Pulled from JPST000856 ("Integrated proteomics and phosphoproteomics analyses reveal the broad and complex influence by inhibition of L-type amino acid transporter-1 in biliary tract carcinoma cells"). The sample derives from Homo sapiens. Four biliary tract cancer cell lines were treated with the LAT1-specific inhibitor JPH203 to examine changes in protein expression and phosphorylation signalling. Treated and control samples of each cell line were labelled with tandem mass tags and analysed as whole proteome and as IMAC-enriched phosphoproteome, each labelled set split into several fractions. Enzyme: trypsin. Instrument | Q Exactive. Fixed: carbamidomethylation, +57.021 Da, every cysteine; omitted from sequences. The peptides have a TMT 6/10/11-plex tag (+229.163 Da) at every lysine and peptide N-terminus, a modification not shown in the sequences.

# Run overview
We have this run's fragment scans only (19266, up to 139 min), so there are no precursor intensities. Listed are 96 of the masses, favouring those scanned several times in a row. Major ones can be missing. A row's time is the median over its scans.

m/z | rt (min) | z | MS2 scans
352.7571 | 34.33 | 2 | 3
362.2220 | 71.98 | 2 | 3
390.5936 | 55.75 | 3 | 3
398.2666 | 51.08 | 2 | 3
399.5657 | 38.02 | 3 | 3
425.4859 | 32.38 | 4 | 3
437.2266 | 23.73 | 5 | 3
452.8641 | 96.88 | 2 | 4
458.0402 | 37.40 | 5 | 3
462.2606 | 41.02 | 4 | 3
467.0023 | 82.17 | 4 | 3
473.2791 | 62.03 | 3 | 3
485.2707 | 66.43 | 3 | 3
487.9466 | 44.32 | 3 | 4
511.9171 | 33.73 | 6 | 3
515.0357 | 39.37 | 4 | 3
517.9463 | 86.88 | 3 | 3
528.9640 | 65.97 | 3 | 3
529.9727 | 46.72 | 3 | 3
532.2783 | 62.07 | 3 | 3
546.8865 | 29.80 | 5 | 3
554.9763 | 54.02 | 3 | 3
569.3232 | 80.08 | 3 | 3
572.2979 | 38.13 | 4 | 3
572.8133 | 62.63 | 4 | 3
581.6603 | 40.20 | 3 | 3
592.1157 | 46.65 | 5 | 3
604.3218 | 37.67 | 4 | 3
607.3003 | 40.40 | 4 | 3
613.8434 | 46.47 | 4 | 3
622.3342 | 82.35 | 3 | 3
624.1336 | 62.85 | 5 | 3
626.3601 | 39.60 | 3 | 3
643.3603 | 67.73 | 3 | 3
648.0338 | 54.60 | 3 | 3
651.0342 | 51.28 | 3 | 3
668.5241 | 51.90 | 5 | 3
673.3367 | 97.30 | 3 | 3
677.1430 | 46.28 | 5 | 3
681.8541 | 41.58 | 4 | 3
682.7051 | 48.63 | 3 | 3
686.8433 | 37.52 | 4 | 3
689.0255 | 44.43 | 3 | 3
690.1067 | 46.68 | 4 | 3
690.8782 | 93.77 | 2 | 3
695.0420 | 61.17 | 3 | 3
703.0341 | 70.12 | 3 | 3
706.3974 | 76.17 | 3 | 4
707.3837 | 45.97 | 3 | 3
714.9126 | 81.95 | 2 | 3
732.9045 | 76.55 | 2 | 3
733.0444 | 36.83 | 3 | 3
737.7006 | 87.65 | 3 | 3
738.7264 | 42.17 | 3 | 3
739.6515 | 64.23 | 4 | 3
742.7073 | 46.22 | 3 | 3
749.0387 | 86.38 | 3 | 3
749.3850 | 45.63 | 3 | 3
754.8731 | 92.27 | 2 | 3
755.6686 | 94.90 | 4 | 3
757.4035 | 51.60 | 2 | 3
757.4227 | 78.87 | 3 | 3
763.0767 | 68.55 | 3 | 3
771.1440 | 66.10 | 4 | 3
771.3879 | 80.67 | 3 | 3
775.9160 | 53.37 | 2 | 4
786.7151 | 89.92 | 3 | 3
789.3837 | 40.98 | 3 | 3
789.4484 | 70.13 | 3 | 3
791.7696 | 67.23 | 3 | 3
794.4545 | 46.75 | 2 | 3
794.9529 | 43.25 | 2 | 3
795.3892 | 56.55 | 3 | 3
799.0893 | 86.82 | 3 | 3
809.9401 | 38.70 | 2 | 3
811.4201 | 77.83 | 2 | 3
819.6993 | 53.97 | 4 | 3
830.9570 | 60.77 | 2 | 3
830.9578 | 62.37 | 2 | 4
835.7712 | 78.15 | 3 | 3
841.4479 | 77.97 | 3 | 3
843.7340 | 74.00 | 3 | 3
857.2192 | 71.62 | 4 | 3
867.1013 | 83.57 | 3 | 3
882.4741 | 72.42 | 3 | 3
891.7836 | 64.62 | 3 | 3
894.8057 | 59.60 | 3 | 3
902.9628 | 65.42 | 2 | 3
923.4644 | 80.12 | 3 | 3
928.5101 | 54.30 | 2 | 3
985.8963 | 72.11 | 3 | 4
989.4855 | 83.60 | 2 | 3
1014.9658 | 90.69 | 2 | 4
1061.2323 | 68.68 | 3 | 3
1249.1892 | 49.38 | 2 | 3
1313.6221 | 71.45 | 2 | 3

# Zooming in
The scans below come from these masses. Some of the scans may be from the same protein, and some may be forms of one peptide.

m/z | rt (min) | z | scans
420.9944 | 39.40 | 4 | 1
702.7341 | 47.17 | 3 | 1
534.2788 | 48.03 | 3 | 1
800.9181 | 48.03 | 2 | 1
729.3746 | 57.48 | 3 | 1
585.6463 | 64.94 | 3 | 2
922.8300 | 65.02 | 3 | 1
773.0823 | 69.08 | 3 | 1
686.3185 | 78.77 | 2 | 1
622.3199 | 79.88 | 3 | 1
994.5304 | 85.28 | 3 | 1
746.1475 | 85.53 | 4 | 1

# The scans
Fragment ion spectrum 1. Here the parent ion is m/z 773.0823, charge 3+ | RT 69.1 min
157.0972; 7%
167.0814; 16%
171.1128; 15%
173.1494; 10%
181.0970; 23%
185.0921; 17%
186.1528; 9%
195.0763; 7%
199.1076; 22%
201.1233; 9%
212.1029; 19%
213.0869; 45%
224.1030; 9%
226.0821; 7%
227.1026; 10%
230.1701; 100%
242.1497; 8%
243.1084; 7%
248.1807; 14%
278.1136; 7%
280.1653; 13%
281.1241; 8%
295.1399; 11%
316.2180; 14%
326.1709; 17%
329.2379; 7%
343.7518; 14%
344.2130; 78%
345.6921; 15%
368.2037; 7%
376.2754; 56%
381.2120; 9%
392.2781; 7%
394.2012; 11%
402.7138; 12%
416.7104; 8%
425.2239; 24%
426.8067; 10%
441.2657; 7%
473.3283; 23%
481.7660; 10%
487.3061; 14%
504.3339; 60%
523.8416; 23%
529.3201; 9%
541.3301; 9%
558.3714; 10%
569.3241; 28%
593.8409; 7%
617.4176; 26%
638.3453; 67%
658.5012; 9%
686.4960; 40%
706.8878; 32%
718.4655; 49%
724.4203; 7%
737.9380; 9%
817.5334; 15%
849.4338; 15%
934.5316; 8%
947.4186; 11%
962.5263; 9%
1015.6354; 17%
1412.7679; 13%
Top candidate: NPQS(ph)PNLQNPTVTLQK (99%)
From: Exophilin-5 (EXPH5, Q8NEV8)
Assignments:
230.1701  tag ion
316.2180  a1+
344.2130  b1+
376.2754  y1+
441.2657  b2+
487.3061  y2-NH3+
504.3339  y2+
541.3301  a3+
569.3241  b3+
617.4176  y3+
638.3453  b4-H3PO4+
718.4655  y4+
817.5334  y5+
849.4338  b6-H3PO4+
947.4186  b6+
962.5263  b7-H3PO4+
1015.6354  y7+

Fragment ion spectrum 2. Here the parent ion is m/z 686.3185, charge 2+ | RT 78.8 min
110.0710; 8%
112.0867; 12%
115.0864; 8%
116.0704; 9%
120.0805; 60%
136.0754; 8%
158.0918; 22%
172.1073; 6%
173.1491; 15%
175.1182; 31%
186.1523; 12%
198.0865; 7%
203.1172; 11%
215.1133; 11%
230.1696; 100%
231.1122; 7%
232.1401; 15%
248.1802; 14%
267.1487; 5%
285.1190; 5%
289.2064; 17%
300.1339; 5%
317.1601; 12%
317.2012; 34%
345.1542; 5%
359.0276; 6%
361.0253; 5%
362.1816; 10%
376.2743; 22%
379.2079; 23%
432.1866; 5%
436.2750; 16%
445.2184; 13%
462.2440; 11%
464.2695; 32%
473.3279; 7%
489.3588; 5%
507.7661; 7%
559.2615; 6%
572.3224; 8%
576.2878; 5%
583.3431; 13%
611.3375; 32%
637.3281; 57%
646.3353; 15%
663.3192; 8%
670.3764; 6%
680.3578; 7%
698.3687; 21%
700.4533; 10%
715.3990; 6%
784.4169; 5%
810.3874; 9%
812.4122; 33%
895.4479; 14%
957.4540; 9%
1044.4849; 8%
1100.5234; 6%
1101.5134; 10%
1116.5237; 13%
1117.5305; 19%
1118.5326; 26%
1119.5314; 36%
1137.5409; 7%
Top candidate: SFFSNT(ph)FGR (99%)
From: Exophilin-5 (EXPH5, Q8NEV8)
Assignments:
112.0867  Imm-R-NH3
120.0805  Imm-F
158.0918  y1-NH3+
175.1182  y1+
215.1133  y2-NH3+
230.1696  tag ion
232.1401  y2+
289.2064  a1+
317.2012  b1+
362.1816  y3-NH3+
379.2079  y3+
436.2750  a2+
462.2440  y4-H3PO4+
464.2695  b2+
576.2878  y5-H3PO4+
583.3431  a3+
611.3375  b3+
637.3281  precursor-H3PO4++
663.3192  y6-H3PO4+
670.3764  a4+
680.3578  b4-H2O+
698.3687  b4+
784.4169  a5+
810.3874  y7-H3PO4+
812.4122  b5+
895.4479  b6-H3PO4+
957.4540  y8-H3PO4+

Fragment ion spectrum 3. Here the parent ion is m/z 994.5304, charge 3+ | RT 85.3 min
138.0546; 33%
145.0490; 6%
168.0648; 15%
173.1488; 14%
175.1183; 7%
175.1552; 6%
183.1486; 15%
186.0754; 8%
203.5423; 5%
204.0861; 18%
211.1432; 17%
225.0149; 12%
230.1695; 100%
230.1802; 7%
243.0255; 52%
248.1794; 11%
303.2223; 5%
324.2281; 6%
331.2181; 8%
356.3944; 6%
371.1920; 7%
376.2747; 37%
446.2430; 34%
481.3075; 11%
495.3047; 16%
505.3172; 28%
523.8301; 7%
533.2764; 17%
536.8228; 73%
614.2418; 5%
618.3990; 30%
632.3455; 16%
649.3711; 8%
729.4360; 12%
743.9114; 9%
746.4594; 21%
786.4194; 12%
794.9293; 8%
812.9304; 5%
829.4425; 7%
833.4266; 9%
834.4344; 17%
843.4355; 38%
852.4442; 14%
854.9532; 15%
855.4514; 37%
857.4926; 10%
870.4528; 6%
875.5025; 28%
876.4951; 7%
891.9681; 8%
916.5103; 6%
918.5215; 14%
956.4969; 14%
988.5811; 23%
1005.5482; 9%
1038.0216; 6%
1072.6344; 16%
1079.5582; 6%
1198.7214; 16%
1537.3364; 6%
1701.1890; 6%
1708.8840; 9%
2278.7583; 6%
Top candidate: TDSVKT(ph)PESEGNPLLEQLEK (99%)
From: Jun dimerization protein 2 (JDP2, Q8WYK2)
Assignments:
183.1486  internal-PL-CO
211.1432  internal-PL
230.1695  tag ion
303.2223  a1+
324.2281  internal-PLL
331.2181  b1+
371.1920  internal-LEQ
376.2747  y1+
446.2430  b2+
495.3047  b5++
505.3172  y2+
533.2764  b3+
536.8228  b6-H3PO4++
614.2418  internal-PESEGN
618.3990  y3+
632.3455  b4+
729.4360  y4-NH3+
746.4594  y4+
786.4194  b11-H3PO4++
843.4355  b12-H3PO4++
857.4926  y5-H2O+
875.5025  y5+
891.9681  b13-H3PO4++
988.5811  y6+
1072.6344  b6-H3PO4+
1198.7214  y8+

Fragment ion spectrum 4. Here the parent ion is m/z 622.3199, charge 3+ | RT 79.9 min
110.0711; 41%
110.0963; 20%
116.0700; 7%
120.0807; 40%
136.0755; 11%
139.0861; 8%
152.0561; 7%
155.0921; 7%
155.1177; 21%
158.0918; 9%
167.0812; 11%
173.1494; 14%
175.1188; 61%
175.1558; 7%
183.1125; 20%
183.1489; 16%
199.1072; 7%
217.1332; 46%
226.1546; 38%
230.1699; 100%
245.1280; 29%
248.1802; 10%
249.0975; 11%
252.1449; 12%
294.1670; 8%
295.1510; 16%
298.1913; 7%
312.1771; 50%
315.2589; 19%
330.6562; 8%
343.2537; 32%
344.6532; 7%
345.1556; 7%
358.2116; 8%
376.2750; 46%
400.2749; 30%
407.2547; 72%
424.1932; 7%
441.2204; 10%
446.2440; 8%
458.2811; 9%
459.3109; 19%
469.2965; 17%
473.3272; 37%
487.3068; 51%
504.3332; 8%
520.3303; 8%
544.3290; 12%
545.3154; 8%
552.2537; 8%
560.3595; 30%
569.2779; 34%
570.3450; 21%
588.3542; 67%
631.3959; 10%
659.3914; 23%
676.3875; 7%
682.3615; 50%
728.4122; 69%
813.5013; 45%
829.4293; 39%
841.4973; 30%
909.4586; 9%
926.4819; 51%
Top candidate: LGSTAS(ph)LPFIQEHR (99%)
From: Exophilin-5 (EXPH5, Q8NEV8)
Assignments:
110.0711  Imm-H
120.0807  Imm-F
158.0918  y1-NH3+
175.1188  y1+
217.1332  internal-PF-CO
230.1699  tag ion
245.1280  internal-PF
294.1670  y2-H2O+
295.1510  y2-NH3+
312.1771  y2+
315.2589  a1+
343.2537  b1+
358.2116  internal-LPF
400.2749  b2+
424.1932  y3-NH3+
441.2204  y3+
459.3109  a3+
469.2965  b3-H2O+
487.3068  b3+
552.2537  y4-NH3+
560.3595  a4+
569.2779  y4+
570.3450  b4-H2O+
588.3542  b4+
631.3959  a5+
659.3914  b5+
682.3615  y5+
728.4122  b6-H3PO4+
829.4293  y6+
841.4973  b7-H3PO4+
909.4586  y7-NH3+
926.4819  y7+

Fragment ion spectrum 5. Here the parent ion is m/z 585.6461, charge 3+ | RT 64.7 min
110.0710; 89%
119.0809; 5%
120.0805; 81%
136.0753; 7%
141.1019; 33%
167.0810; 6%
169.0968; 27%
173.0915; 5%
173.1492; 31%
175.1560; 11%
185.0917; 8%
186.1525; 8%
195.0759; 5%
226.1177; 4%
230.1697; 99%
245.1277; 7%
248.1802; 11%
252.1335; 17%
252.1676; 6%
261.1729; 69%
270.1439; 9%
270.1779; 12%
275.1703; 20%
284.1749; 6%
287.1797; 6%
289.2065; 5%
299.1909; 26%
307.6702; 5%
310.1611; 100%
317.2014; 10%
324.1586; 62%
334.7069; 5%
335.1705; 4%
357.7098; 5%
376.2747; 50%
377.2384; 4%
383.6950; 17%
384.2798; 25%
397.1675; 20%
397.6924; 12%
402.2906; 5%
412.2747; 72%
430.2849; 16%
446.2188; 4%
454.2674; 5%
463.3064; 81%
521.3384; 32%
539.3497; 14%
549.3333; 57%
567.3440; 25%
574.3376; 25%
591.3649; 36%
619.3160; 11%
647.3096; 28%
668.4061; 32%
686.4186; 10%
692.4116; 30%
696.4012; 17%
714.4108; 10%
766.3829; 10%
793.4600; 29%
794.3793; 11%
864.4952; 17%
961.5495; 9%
Top candidate: S(ph)LHFPATTQSK (99%)
From: Exophilin-5 (EXPH5, Q8NEV8)
Assignments:
110.0710  Imm-H
120.0805  Imm-F
141.1019  internal-PA-CO
169.0968  internal-PA
173.0915  internal-AT
230.1697  tag ion
245.1277  internal-FP
252.1335  internal-PAT-H2O
270.1439  internal-PAT
275.1703  b3-H3PO4++
287.1797  y3-H2O++
324.1586  b3++
376.2747  y1+
397.1675  b1+
397.6924  b4++
412.2747  b2-H3PO4+
446.2188  b5++
463.3064  y2+
549.3333  b3-H3PO4+
574.3376  y3-NH3+
591.3649  y3+
619.3160  a3+
647.3096  b3+
692.4116  y4+
696.4012  b4-H3PO4+
766.3829  a4+
793.4600  y5+
794.3793  b4+
864.4952  y6+
961.5495  y7+

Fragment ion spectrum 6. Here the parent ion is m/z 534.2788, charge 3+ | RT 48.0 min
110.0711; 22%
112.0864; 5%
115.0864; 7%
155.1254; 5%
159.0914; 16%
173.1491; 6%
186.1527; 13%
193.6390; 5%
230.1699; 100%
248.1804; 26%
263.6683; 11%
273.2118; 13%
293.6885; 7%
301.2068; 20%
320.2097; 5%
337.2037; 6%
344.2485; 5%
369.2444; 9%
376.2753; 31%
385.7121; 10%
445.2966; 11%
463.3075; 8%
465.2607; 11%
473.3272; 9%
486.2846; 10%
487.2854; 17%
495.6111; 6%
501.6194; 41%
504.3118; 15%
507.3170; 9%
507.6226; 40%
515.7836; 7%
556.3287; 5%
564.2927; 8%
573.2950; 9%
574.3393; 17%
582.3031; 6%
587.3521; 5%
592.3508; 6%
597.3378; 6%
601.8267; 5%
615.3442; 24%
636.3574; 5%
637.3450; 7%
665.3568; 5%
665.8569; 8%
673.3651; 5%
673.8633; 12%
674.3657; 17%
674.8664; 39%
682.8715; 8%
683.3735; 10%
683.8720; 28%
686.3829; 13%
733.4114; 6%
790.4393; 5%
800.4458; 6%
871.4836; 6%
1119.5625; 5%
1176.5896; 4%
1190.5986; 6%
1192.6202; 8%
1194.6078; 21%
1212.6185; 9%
Top candidate: AWQAS(ph)RESK (80%); or AWQASRES(ph)K (15%)
From: Regulator of G-protein signaling 19 (RGS19, P49795)
Assignments under the best match:
112.0864  Imm-R-NH3
159.0914  Imm-W
230.1699  tag ion
273.2118  a1+
301.2068  b1+
376.2753  y1+
445.2966  y2-H2O+
463.3075  y2+
487.2854  b2+
501.6194  precursor-H3PO4+++
564.2927  b8-H3PO4++
574.3393  y3-H2O+
587.3521  a3+
592.3508  y3+
597.3378  b3-H2O+
601.8267  y8-H3PO4++
615.3442  b3+
686.3829  b4+

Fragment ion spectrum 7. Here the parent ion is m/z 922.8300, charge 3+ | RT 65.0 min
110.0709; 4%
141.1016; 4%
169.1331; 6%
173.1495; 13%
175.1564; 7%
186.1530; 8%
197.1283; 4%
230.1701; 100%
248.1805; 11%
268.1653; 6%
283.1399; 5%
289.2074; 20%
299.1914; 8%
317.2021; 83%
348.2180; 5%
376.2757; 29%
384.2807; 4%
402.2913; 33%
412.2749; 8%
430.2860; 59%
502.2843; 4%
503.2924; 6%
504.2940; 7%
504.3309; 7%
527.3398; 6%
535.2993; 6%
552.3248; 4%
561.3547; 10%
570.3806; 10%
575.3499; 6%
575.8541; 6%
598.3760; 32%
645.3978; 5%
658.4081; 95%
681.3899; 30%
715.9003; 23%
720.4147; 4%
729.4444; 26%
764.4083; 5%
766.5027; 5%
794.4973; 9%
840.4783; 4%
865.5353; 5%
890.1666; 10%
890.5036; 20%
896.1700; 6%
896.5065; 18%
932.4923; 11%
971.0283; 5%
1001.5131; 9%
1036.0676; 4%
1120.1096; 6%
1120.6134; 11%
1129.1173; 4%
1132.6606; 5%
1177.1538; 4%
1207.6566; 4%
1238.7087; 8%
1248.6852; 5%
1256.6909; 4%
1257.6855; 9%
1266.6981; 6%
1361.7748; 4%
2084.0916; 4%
Top candidate: SLPAPVAQRPDS(ph)PGGGLQAPGQK (99%)
From: Intracellular hyaluronan-binding protein 4 (HABP4, Q5JVS0)
Assignments:
169.1331  internal-PV-CO
197.1283  internal-PV
230.1701  tag ion
268.1653  internal-APV
283.1399  internal-PGQ
289.2074  a1+
317.2021  b1+
376.2757  y1+
402.2913  a2+
412.2749  b2-H2O+
430.2860  b2+
504.3309  y2+
527.3398  b3+
552.3248  internal-PVAQR
561.3547  y3+
570.3806  a4+
575.3499  b9++
575.8541  b9++ M+1
598.3760  b4+
658.4081  y4+
681.3899  b11++
715.9003  b12-H3PO4++
729.4444  y5+
766.5027  a6+
794.4973  b6+
840.4783  y6-NH3+
865.5353  b7+
890.1666  precursor-H3PO4+++
890.5036  precursor-H3PO4+++ M+1
1036.0676  y19-H3PO4++
1120.1096  y21-H3PO4++
1120.6134  y21-H3PO4++ M+1
1132.6606  b9-NH3+
1238.7087  y11+
1361.7748  b11+

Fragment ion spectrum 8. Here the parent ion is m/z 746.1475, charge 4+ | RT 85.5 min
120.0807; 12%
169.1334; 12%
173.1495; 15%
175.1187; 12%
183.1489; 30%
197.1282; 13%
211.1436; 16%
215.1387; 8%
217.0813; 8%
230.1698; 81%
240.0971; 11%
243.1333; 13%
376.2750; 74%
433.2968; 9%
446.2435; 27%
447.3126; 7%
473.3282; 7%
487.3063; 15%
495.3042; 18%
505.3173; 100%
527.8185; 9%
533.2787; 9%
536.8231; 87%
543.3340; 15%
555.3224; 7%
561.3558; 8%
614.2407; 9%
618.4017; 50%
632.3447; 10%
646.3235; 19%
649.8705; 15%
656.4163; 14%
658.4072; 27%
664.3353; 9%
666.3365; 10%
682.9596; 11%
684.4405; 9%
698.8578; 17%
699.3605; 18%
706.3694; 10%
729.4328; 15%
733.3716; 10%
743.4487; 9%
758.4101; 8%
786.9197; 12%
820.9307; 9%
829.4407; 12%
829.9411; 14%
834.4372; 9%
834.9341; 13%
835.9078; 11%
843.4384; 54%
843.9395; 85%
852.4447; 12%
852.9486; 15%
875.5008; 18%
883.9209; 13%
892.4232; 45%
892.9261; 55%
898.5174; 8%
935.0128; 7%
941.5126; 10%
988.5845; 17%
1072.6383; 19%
The same neutral mass as scan 3, at another charge and at about the same time. Recurring here: that scan's b3+, b4+, b5++, y1+, y2+, y3+, y5+ and y6+.
Top candidate: TDSVKT(ph)PESEGNPLLEQLEK (99%)
From: Jun dimerization protein 2 (JDP2, Q8WYK2)
Assignments:
183.1489  internal-PL-CO
211.1436  internal-PL
215.1387  internal-LE-CO
217.0813  internal-ES
230.1698  tag ion
243.1333  internal-LE
376.2750  y1+
446.2435  b2+
487.3063  y2-H2O+
495.3042  b5++
505.3173  y2+
533.2787  b3+
536.8231  b6-H3PO4++
614.2407  internal-PESEGN
618.4017  y3+
632.3447  b4+
649.8705  b8-H3PO4++
698.8578  b8++
699.3605  b8++ M+1
729.4328  y4-NH3+
733.3716  b9-H2O++
843.4384  b12-H3PO4++
843.9395  b12-H3PO4++ M+1
875.5008  y5+
883.9209  b12-NH3++
892.4232  b12++
892.9261  b12++ M+1
988.5845  y6+
1072.6383  b6-H3PO4+

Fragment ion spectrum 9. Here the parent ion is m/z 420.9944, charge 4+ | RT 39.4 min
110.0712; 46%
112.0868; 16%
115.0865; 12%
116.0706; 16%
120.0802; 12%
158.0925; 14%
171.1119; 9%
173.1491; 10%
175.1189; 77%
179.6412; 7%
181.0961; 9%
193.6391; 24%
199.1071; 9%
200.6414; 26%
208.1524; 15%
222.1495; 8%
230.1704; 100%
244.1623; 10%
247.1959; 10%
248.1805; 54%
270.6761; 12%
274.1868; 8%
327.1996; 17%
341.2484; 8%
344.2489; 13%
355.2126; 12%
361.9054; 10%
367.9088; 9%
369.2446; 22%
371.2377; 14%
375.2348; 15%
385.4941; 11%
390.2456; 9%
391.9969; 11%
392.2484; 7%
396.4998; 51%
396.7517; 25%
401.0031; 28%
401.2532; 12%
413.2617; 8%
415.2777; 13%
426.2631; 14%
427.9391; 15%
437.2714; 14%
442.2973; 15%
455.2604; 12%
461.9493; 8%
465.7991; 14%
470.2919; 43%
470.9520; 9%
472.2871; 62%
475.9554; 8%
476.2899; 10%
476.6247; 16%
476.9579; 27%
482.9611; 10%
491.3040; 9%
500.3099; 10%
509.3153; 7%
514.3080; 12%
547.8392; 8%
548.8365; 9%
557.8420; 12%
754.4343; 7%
Top candidate: RTPS(ph)TKPTVR (90%); or RTPST(ph)KPTVR (5%)
From: Protein MTSS 2 (MTSS2, Q765P7)
Assignments under the best match:
112.0868  Imm-R-NH3
158.0925  y1-NH3+
175.1189  y1+
193.6391  b1++
230.1704  tag ion
244.1623  b2++
274.1868  y2+
327.1996  b4-H3PO4++
375.2348  y3+
396.4998  precursor-H3PO4++++
396.7517  precursor-H3PO4++++ M+1
415.2777  y5++
455.2604  y4-NH3+
465.7991  y6++
470.2919  b2-NH3+
472.2871  y4+
500.3099  y7-H3PO4++
548.8365  y8-H3PO4++
754.4343  b5-H3PO4+

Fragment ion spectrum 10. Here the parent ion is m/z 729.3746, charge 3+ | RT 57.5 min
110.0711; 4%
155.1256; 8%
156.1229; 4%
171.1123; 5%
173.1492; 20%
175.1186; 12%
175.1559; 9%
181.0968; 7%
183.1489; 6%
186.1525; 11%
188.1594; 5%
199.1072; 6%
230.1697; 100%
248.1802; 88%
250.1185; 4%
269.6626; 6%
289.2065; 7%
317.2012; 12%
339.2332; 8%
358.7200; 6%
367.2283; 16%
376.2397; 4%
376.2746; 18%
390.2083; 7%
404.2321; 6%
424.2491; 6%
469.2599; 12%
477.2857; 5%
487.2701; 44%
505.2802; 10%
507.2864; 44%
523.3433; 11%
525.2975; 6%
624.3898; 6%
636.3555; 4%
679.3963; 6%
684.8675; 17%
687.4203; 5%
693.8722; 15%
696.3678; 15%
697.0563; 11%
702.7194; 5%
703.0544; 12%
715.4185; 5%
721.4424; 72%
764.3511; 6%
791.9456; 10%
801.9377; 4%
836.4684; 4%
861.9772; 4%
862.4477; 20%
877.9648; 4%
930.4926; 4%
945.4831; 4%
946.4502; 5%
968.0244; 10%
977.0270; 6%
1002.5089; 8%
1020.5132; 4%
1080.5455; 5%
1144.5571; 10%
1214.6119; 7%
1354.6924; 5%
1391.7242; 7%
Top candidate: SSTIPRNSNIAQNY(ph)RR (55%); or SSTIPRNS(ph)NIAQNYRR (30%)
From: Protein MTSS 2 (MTSS2, Q765P7)
Assignments under the best match:
175.1186  y1+
230.1697  tag ion
289.2065  a1+
317.2012  b1+
376.2397  a2+
404.2321  b2+
477.2857  a3+
487.2701  b3-H2O+
505.2802  b3+
687.4203  a5+
715.4185  b5+

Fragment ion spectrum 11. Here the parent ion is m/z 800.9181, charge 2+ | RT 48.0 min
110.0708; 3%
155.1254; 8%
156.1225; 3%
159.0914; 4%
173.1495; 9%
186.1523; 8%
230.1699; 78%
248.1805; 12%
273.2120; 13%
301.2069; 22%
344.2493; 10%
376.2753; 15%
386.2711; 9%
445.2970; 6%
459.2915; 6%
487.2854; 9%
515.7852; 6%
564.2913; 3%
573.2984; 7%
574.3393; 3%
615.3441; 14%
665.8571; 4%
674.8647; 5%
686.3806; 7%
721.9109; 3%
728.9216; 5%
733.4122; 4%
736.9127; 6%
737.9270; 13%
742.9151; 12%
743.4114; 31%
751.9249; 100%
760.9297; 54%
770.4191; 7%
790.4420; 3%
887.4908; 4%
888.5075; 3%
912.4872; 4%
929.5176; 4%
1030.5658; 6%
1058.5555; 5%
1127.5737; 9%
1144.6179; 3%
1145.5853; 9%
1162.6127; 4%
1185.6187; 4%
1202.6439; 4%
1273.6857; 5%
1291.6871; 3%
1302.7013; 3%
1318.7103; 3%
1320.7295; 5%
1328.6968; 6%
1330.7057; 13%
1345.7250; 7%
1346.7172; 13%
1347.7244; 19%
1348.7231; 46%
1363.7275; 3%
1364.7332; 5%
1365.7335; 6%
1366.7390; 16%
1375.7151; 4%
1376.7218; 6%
Top candidate: AWQASRES(ph)K (99%)
From: Regulator of G-protein signaling 19 (RGS19, P49795)
Assignments:
159.0914  Imm-W
230.1699  tag ion
273.2120  a1+
301.2069  b1+
376.2753  y1+
445.2970  y2-H3PO4+
459.2915  a2+
487.2854  b2+
564.2913  b8-H3PO4++
574.3393  y3-H3PO4+
615.3441  b3+
686.3806  b4+
751.9249  precursor-H3PO4++
888.5075  y6-H3PO4+
912.4872  b6-NH3+
929.5176  b6+
1030.5658  a7+
1058.5555  b7+
1127.5737  b8-H3PO4+
1202.6439  y8-H3PO4+

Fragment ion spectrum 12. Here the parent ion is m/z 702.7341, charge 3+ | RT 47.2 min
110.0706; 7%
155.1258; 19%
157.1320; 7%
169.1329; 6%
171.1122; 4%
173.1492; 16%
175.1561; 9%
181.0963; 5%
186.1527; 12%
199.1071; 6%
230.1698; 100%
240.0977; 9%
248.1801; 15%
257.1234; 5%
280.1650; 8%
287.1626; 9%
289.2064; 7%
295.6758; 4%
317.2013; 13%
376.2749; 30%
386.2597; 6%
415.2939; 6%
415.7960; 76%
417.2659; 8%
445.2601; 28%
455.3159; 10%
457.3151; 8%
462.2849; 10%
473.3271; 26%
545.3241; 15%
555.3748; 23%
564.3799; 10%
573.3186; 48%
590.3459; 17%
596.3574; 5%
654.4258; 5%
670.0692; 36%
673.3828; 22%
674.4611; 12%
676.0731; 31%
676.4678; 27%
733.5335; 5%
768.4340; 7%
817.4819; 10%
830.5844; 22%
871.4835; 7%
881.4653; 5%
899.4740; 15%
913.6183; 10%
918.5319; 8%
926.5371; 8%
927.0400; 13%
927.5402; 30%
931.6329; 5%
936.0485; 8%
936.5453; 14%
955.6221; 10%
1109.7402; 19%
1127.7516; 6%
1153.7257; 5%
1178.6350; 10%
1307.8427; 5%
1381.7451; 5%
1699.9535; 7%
Top candidate: SQQQPTPVT(ph)PKK (90%); or SQQQPT(ph)PVTPKK (10%)
From: Histone acetyltransferase KAT7 (KAT7, O95251)
Assignments under the best match:
171.1122  internal-PT-CO
181.0963  internal-PT-H2O
199.1071  internal-PT
230.1698  tag ion
257.1234  internal-QQ
289.2064  a1+
317.2013  b1+
376.2749  y1+
415.7960  y3++
417.2659  a2+
445.2601  b2+
455.3159  internal-PK
457.3151  y4-H3PO4++
545.3241  a3+
555.3748  y6-H3PO4++
573.3186  b3+
654.4258  y8-H3PO4++
670.0692  precursor-H3PO4+++
733.5335  y2+
830.5844  y3+
871.4835  a6+
881.4653  b6-H2O+
899.4740  b6+
913.6183  y4-H3PO4+
1109.7402  y6-H3PO4+
1178.6350  b9-H3PO4+
1307.8427  y8-H3PO4+

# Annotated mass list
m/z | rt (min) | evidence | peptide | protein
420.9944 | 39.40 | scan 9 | RTPS(ph)TKPTVR (site uncertain) | MTSS2
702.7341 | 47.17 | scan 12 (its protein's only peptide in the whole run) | SQQQPTPVT(ph)PKK (site uncertain) | KAT7 (rests on one peptide)
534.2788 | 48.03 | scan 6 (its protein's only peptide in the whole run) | AWQAS(ph)RESK (site uncertain) | RGS19 (rests on one peptide)
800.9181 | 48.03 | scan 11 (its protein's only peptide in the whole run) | AWQASRES(ph)K | RGS19 (rests on one peptide)
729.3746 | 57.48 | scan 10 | SSTIPRNSNIAQNY(ph)RR (site uncertain) | MTSS2
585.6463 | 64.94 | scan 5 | S(ph)LHFPATTQSK | EXPH5
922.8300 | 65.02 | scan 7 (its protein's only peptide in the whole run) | SLPAPVAQRPDS(ph)PGGGLQAPGQK | HABP4 (rests on one peptide)
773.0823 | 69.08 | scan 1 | NPQS(ph)PNLQNPTVTLQK | EXPH5
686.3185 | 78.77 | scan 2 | SFFSNT(ph)FGR | EXPH5
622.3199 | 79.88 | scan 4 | LGSTAS(ph)LPFIQEHR | EXPH5
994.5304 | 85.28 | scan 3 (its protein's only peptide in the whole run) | TDSVKT(ph)PESEGNPLLEQLEK | JDP2 (rests on one peptide)
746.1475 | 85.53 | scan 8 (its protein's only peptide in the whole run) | TDSVKT(ph)PESEGNPLLEQLEK | JDP2 (rests on one peptide)

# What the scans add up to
- Scans 1, 2, 4 and 5: 4 peptides of Exophilin-5 (EXPH5, Q8NEV8). These scans cover residues 341-351, 460-468, 640-655 and 804-817 of its 1989 residues.
- Scans 9 and 10: 2 peptides of Protein MTSS 2 (MTSS2, Q765P7). These scans cover residues 514-529 and 566-575 of its 747 residues.